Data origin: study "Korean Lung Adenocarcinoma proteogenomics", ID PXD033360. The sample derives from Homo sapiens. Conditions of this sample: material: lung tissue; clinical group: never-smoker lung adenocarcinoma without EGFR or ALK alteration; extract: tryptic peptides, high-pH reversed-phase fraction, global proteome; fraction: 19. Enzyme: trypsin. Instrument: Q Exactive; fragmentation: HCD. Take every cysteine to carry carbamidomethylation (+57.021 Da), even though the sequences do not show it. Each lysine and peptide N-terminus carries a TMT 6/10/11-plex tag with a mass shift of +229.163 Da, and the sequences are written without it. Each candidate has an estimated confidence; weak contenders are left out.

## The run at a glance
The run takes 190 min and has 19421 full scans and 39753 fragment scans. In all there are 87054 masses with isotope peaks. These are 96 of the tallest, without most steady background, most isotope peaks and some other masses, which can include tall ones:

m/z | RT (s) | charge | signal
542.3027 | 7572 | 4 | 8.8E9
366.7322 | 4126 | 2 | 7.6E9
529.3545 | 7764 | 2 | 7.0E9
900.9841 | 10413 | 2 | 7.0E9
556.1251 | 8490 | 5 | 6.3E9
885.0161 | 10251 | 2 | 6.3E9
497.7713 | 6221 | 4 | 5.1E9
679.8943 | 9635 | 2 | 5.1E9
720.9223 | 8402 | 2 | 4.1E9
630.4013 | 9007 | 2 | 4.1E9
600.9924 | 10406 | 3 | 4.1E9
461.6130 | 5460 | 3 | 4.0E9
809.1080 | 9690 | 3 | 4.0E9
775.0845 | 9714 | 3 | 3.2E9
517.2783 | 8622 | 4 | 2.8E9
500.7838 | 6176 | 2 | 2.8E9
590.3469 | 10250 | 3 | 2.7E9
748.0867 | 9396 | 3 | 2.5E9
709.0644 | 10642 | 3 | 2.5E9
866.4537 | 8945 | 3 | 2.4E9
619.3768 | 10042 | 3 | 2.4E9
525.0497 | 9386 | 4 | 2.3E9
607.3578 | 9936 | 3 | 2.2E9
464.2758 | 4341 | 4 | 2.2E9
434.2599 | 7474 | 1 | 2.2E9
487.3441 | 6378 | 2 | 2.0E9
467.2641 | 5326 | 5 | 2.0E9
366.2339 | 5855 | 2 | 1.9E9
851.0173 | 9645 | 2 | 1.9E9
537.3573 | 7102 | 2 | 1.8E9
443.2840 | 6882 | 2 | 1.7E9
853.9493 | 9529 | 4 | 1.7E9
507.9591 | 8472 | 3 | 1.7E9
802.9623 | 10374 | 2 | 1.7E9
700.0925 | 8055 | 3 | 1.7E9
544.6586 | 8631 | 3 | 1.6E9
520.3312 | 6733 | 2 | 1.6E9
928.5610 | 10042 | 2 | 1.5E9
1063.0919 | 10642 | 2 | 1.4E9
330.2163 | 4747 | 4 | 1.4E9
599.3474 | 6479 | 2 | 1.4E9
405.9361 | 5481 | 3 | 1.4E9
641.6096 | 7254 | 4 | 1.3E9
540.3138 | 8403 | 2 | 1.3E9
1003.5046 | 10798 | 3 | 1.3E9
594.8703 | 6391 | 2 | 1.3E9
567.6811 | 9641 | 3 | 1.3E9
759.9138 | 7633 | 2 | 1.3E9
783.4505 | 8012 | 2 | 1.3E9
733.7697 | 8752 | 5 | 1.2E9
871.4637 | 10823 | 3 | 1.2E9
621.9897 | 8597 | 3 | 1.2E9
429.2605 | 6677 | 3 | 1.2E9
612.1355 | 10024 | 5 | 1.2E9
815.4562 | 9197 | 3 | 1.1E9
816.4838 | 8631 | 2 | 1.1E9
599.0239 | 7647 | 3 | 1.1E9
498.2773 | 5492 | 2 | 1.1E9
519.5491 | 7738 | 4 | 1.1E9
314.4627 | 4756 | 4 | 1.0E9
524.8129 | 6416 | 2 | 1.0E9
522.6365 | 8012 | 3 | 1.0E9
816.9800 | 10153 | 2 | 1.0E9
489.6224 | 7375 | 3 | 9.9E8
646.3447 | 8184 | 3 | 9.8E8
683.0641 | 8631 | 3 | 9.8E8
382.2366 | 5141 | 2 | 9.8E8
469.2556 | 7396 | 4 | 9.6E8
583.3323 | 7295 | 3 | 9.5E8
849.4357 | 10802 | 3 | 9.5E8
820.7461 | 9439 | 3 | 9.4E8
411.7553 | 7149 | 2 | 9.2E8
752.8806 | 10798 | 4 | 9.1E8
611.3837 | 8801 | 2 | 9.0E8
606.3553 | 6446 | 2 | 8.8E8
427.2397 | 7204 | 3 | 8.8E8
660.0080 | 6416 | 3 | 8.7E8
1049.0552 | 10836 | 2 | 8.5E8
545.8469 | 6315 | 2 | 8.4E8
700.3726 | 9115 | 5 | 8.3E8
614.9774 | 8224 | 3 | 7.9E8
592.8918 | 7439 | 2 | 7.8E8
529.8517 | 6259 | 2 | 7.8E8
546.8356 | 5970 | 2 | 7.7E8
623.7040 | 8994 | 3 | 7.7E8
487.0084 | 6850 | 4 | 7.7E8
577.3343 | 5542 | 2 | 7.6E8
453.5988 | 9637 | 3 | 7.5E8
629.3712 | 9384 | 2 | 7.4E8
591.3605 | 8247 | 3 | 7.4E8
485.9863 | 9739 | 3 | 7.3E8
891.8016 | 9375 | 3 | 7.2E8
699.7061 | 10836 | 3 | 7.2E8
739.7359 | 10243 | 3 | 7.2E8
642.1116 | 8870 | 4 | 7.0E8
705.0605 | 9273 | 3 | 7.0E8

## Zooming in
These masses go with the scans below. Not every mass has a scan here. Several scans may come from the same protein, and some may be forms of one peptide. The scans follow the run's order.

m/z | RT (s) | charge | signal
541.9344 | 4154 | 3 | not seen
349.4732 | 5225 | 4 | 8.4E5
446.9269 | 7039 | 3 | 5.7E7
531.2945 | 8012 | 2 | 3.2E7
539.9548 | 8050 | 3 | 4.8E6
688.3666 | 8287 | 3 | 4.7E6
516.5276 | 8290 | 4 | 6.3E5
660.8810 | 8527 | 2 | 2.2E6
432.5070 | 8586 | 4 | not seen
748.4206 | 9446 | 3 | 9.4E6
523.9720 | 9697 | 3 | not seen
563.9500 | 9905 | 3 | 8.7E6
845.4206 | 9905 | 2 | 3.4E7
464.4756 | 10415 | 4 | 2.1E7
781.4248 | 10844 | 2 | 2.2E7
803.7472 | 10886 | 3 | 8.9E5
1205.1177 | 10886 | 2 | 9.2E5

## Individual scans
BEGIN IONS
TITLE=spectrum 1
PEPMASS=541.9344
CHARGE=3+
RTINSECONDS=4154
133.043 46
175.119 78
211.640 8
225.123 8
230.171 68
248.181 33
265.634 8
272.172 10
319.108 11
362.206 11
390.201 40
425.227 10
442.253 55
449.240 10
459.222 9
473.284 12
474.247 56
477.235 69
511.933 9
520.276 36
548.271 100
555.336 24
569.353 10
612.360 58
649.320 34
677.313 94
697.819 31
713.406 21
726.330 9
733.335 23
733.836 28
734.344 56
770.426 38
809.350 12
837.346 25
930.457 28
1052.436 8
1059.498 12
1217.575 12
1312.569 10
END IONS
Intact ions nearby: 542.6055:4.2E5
Best candidate: CSAECGTGIQRR - near certain, 99%
What each peak is: 133.043 [C(cam) immonium], 175.119 [y(1)], 230.171 [tag ion], 319.108 [internal CGT], 362.206 [a(1)], 390.201 [b(1)], 442.253 [y(3)-NH3], 449.240 [a(2)], 459.222 [b(2)-H2O], 474.247 [y(8) 2+], 477.235 [b(2)], 520.276 [a(3)], 548.271 [b(3)], 555.336 [y(4)-NH3], 612.360 [y(5)-NH3], 649.320 [a(4)], 677.313 [b(4)], 713.406 [y(6)-NH3], 770.426 [y(7)-NH3], 809.350 [a(5)], 837.346 [b(5)], 930.457 [y(8)-NH3], 1052.436 [b(8)], 1059.498 [y(9)-NH3], 1217.575 [y(11)-NH3]

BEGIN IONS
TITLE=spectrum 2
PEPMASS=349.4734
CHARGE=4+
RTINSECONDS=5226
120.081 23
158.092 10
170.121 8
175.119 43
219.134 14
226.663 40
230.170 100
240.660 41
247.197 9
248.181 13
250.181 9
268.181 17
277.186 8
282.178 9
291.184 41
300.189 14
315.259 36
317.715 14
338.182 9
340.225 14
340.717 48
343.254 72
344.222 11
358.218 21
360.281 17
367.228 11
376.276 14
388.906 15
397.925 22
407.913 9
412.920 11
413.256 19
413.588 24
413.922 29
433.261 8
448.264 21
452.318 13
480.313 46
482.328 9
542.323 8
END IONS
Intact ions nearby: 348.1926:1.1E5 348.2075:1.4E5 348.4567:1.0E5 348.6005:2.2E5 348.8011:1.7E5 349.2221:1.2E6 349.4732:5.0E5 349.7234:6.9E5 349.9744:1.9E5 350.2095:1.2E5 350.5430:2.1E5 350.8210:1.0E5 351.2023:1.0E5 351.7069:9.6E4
Best candidate: IRSEFKR selected as M+1 - very likely, 95%
What each peak is: 120.081 [F immonium], 158.092 [y(1)-NH3], 175.119 [y(1)], 230.170 [tag ion], 250.181 [b(2) 2+], 315.259 [a(1)], 340.225 [y(3) 2+], 343.254 [b(1)], 358.218 [b(4) 2+], 448.264 [y(5) 2+], 482.328 [b(2)-NH3]

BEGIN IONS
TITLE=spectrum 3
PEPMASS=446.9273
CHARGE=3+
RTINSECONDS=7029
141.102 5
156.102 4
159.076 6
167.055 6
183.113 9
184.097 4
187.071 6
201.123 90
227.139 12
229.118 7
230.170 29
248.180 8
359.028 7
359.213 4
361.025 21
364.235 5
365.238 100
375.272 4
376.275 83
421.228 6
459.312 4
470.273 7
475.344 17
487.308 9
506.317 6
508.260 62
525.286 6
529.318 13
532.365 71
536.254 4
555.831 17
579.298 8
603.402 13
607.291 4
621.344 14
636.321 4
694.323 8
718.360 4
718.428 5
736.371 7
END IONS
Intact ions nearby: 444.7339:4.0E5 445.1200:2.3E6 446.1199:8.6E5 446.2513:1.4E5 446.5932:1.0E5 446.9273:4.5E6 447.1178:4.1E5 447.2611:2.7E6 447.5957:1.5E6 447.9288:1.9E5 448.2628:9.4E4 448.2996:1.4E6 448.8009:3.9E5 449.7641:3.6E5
Best candidate: DLYDAGVK - very likely, 95%
What each peak is: 230.170 [tag ion], 376.275 [y(1)], 475.344 [y(2)], 532.365 [y(3)], 603.402 [y(4)], 621.344 [b(3)], 718.360 [b(4)-H2O], 718.428 [y(5)], 736.371 [b(4)]

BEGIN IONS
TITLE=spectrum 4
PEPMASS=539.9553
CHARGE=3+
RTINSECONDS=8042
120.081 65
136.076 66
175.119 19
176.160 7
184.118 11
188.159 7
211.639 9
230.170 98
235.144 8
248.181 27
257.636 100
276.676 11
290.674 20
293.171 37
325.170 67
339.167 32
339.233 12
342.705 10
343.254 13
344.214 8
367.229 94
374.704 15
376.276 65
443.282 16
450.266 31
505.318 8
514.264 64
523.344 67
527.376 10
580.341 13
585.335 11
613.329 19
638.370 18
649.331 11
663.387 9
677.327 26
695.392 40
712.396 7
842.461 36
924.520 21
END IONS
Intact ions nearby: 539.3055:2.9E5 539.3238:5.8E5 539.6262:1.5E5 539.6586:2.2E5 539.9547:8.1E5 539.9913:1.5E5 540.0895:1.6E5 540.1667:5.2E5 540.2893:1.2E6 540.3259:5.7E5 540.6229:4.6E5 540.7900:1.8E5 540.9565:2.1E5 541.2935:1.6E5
Best candidate: HM[Oxidation]YVFGDFK - near certain, 99%
What each peak is: 120.081 [F immonium], 136.076 [Y immonium], 184.118 [b(1) 2+], 230.170 [tag ion], 257.636 [b(2) 2+], 339.167 [b(3) 2+], 339.233 [a(1)], 367.229 [b(1)], 376.276 [y(1)], 450.266 [b(2)-CH4SO], 514.264 [b(2)], 523.344 [y(2)], 613.329 [b(3)-CH4SO], 638.370 [y(3)], 649.331 [a(3)], 677.327 [b(3)], 695.392 [y(4)], 712.396 [b(4)-CH4SO], 842.461 [y(5)]

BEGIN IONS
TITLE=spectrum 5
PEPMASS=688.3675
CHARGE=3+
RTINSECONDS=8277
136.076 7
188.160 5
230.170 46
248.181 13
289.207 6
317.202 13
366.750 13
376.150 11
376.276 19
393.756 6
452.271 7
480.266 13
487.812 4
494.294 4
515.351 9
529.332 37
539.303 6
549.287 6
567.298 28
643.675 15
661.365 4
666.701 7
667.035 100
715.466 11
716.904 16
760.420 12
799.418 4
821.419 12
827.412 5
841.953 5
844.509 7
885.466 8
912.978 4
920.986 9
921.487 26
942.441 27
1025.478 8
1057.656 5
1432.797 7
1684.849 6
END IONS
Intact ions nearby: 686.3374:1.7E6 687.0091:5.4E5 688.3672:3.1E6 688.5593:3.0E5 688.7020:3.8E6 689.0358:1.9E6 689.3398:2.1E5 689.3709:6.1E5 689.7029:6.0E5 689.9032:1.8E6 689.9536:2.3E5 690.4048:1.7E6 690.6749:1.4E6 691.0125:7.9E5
Best candidate: SYSPYDM[Oxidation]LESIRK - near certain, 99%
What each peak is: 136.076 [Y immonium], 230.170 [tag ion], 289.207 [a(1)], 317.202 [b(1)], 366.750 [y(4) 2+], 376.150 [internal PYD], 376.276 [y(1)], 452.271 [a(2)], 480.266 [b(2)], 487.812 [y(6) 2+], 515.351 [y(2)-NH3], 539.303 [a(3)], 549.287 [b(3)-H2O], 567.298 [b(3)], 667.035 [prec-CH4SO 3+], 715.466 [y(4)-NH3], 799.418 [a(5)], 827.412 [b(5)], 844.509 [y(5)-NH3], 942.441 [b(6)], 1025.478 [b(7)-CH4SO], 1057.656 [y(7)-CH4SO], 1432.797 [y(10)-CH4SO]

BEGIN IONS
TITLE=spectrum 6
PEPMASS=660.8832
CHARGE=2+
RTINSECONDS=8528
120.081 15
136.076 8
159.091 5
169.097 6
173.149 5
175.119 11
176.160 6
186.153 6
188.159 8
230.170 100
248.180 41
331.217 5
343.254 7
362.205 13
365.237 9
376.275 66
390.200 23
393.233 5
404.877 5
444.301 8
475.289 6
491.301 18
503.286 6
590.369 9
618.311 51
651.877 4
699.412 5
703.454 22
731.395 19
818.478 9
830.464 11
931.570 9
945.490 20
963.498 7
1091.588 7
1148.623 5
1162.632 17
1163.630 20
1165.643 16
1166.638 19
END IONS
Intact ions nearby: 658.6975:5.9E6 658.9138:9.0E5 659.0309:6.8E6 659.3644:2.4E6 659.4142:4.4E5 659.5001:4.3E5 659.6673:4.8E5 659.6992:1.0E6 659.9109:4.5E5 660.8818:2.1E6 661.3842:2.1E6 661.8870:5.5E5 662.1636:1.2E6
Best candidate: CLDLVDK - near certain, 99%
What each peak is: 230.170 [tag ion], 362.205 [a(1)], 376.275 [y(1)], 390.200 [b(1)], 475.289 [a(2)], 491.301 [y(2)], 503.286 [b(2)], 590.369 [y(3)], 618.311 [b(3)], 651.877 [prec-H2O 2+], 703.454 [y(4)], 731.395 [b(4)], 818.478 [y(5)], 830.464 [b(5)], 931.570 [y(6)], 945.490 [b(6)]

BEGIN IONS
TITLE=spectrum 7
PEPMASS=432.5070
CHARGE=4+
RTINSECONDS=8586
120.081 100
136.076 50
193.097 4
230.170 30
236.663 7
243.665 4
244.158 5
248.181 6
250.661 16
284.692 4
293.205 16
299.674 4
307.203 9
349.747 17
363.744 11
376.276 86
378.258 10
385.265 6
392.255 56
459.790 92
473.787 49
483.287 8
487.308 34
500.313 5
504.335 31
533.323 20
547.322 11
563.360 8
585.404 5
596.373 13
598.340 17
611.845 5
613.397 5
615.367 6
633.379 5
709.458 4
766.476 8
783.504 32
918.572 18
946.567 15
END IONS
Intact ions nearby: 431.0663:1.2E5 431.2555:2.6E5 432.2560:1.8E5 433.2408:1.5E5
Best candidate: RNIIGYFEQK selected as M+1 - near certain, 99%
What each peak is: 120.081 [F immonium], 136.076 [Y immonium], 230.170 [tag ion], 244.158 [y(2)-NH3 2+], 250.661 [b(2) 2+], 307.203 [b(3) 2+], 363.744 [b(4) 2+], 376.276 [y(1)], 392.255 [b(5) 2+], 473.787 [b(6) 2+], 483.287 [b(2)-NH3], 487.308 [y(2)-NH3], 500.313 [b(2)], 504.335 [y(2)], 547.322 [b(7) 2+], 585.404 [a(3)], 596.373 [b(3)-NH3], 611.845 [b(8) 2+], 613.397 [b(3)], 615.367 [y(3)-H2O], 633.379 [y(3)], 709.458 [b(4)-NH3], 766.476 [b(5)-NH3], 783.504 [b(5)], 918.572 [a(6)], 946.567 [b(6)]

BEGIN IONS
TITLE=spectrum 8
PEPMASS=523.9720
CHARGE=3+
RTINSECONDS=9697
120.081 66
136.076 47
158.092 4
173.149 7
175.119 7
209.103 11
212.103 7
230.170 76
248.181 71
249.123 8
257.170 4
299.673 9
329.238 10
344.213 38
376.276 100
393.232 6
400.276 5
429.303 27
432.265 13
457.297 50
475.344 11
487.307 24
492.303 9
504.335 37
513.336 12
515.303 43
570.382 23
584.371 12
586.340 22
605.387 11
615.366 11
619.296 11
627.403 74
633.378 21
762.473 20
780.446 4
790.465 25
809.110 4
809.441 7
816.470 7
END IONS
Best candidate: NIIGYFEQK - near certain, 99%
What each peak is: 120.081 [F immonium], 136.076 [Y immonium], 230.170 [tag ion], 344.213 [b(1)], 376.276 [y(1)], 429.303 [a(2)], 457.297 [b(2)], 487.307 [y(2)-NH3], 504.335 [y(2)], 570.382 [b(3)], 615.366 [y(3)-H2O], 627.403 [b(4)], 633.378 [y(3)], 762.473 [a(5)], 780.446 [y(4)], 790.465 [b(5)]

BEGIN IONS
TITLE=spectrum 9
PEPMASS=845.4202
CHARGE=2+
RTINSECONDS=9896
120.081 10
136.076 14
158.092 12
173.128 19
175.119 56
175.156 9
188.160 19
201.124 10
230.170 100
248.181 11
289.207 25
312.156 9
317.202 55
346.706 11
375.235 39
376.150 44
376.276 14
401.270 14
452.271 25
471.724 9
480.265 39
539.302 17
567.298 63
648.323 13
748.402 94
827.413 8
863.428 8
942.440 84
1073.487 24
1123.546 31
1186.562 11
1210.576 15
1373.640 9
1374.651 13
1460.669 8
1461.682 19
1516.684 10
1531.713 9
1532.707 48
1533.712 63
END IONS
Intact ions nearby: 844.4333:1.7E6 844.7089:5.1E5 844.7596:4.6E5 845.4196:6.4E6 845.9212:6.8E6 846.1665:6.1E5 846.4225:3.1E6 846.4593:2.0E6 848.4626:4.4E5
Compared with scan 5, this peptide measures about 373.25 Da lighter. Shared peaks include scan 5's b(1), b(2), b(3), b(5) and b(6).
Best candidate: SYSPYDMLESIR - near certain, 99%
What each peak is: 136.076 [Y immonium], 158.092 [y(1)-NH3], 173.128 [internal SI-CO], 175.119 [y(1)], 201.124 [internal SI], 230.170 [tag ion], 289.207 [a(1)], 317.202 [b(1)], 375.235 [y(3)], 376.150 [internal PYD], 452.271 [a(2)], 480.265 [b(2)], 539.302 [a(3)], 567.298 [b(3)], 748.402 [y(6)], 827.413 [b(5)], 863.428 [y(7)], 942.440 [b(6)], 1073.487 [b(7)], 1123.546 [y(9)], 1186.562 [b(8)], 1210.576 [y(10)], 1373.640 [y(11)], 1374.651 [y(11) iso1]

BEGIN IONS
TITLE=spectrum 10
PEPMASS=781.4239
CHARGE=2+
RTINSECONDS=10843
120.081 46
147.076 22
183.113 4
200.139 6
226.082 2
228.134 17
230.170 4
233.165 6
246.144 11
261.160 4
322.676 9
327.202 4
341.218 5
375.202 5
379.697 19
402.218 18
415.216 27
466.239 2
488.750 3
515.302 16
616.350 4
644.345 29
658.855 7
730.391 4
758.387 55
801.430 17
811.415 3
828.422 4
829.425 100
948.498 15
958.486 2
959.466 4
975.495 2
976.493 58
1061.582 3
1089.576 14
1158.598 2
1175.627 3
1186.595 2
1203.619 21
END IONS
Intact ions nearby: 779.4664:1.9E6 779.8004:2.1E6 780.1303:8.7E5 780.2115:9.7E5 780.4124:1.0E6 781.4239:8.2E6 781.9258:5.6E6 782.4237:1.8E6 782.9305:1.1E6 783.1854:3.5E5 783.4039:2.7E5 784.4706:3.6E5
Best candidate: GDLENAFLNLVQ - near certain, 99%
What each peak is: 120.081 [F immonium], 147.076 [y(1)], 228.134 [y(2)-H2O], 230.170 [tag ion], 233.165 [internal FL-CO], 246.144 [y(2)], 261.160 [internal FL], 327.202 [internal NLV], 341.218 [y(3)-H2O], 375.202 [internal FLN], 402.218 [b(2)], 515.302 [b(3)], 616.350 [a(4)], 644.345 [b(4)], 730.391 [a(5)], 758.387 [b(5)], 801.430 [a(6)], 811.415 [b(6)-H2O], 829.425 [b(6)], 948.498 [a(7)], 958.486 [b(7)-H2O], 959.466 [b(7)-NH3], 976.493 [b(7)], 1061.582 [a(8)], 1089.576 [b(8)], 1175.627 [a(9)], 1186.595 [b(9)-NH3], 1203.619 [b(9)]

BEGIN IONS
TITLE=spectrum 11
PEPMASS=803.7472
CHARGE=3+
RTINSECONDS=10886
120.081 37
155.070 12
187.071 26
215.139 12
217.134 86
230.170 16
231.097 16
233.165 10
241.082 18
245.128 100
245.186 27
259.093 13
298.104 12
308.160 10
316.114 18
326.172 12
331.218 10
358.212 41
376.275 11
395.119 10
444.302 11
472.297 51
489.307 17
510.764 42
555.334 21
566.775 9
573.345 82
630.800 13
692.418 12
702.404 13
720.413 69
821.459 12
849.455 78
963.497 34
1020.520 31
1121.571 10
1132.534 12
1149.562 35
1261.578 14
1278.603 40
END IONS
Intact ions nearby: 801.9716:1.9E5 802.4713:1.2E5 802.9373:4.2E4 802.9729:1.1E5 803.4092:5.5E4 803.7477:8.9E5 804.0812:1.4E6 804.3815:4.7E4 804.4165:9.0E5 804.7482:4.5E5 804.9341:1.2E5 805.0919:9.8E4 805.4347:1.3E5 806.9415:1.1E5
Best candidate: EITFENGEELTEEGLPFLI - near certain, 99%
What each peak is: 120.081 [F immonium], 187.071 [internal GE], 215.139 [internal IT], 217.134 [internal PF-CO], 230.170 [tag ion], 231.097 [internal TE], 241.082 [internal EE-H2O], 245.128 [internal PF], 245.186 [y(2)], 259.093 [internal EE], 298.104 [internal GEE-H2O], 316.114 [internal GEE], 331.218 [a(1)], 358.212 [internal LPF], 444.302 [a(2)], 472.297 [b(2)], 489.307 [y(4)], 555.334 [b(3)-H2O], 573.345 [b(3)], 692.418 [a(4)], 702.404 [b(4)-H2O], 720.413 [b(4)], 821.459 [a(5)], 849.455 [b(5)], 963.497 [b(6)], 1020.520 [b(7)], 1121.571 [a(8)], 1132.534 [b(8)-NH3], 1149.562 [b(8)], 1261.578 [b(9)-NH3], 1278.603 [b(9)]

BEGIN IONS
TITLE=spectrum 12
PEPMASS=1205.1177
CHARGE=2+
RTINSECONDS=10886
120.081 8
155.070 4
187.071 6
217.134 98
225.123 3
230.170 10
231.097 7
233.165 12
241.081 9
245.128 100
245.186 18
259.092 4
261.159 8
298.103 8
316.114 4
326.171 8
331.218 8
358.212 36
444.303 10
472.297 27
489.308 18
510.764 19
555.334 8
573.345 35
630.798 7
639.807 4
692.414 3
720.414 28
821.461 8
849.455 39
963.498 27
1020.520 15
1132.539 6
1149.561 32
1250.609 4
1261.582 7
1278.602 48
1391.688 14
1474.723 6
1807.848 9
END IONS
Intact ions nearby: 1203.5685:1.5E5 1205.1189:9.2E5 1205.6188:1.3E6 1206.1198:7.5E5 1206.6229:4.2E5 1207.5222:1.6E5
Same neutral mass as scan 11, at another charge and at about the same time. Shared peaks include scan 11's b(4), b(5), b(6), b(7), b(8), b(9), y(2) and y(4).
Best candidate: EITFENGEELTEEGLPFLI - near certain, 99%
What each peak is: 120.081 [F immonium], 187.071 [internal GE], 217.134 [internal PF-CO], 230.170 [tag ion], 231.097 [internal TE], 233.165 [internal FL-CO], 241.081 [internal EE-H2O], 245.128 [internal PF], 245.186 [y(2)], 259.092 [internal EE], 261.159 [internal FL], 298.103 [internal GEE-H2O], 316.114 [internal GEE], 331.218 [a(1)], 358.212 [internal LPF], 444.303 [a(2)], 472.297 [b(2)], 489.308 [y(4)], 555.334 [b(3)-H2O], 573.345 [b(3)], 692.414 [a(4)], 720.414 [b(4)], 821.461 [a(5)], 849.455 [b(5)], 963.498 [b(6)], 1020.520 [b(7)], 1132.539 [b(8)-NH3], 1149.561 [b(8)], 1250.609 [a(9)], 1261.582 [b(9)-NH3], 1278.602 [b(9)], 1391.688 [b(10)], 1474.723 [b(11)-H2O], 1807.848 [b(14)]

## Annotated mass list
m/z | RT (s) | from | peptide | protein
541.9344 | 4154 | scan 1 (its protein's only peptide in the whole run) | CSAECGTGIQRR | ADAMTSL4 (rests on one peptide)
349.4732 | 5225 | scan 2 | IRSEFKR selected as M+1 | ANXA2 (or a close relative)
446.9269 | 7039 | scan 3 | DLYDAGVK | ANXA2 (or a close relative)
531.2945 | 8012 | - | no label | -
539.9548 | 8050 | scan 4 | HM[Oxidation]YVFGDFK | ERP44
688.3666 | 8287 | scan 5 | SYSPYDM[Oxidation]LESIRK | ANXA2 (or a close relative)
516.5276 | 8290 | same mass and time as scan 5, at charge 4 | SYSPYDM[Oxidation]LESIRK | ANXA2 (or a close relative)
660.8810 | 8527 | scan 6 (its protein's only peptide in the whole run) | CLDLVDK | NOTCH3 (rests on one peptide)
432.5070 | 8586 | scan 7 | RNIIGYFEQK selected as M+1 | ERP44
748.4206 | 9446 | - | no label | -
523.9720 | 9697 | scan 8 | NIIGYFEQK | ERP44
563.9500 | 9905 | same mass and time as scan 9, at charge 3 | SYSPYDMLESIR | ANXA2 (or a close relative)
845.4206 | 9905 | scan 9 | SYSPYDMLESIR | ANXA2 (or a close relative)
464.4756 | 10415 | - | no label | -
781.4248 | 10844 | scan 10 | GDLENAFLNLVQ | ANXA2 (or a close relative)
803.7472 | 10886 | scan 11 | EITFENGEELTEEGLPFLI | ERP44
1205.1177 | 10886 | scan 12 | EITFENGEELTEEGLPFLI | ERP44

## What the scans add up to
- Scans 2, 3, 5, 9 and 10: 5 peptides of Annexin A2 (ANXA2, P07355). These scans cover residues 197-204, 234-246, 250-261 and 303-309 of its 339 residues. Each could also come from a close relative.
- Scans 4, 7, 8, 11 and 12: 4 peptides of Endoplasmic reticulum resident protein 44 (ERP44, Q9BS26). These scans cover residues 161-170, 247-265 and 328-336 of its 406 residues.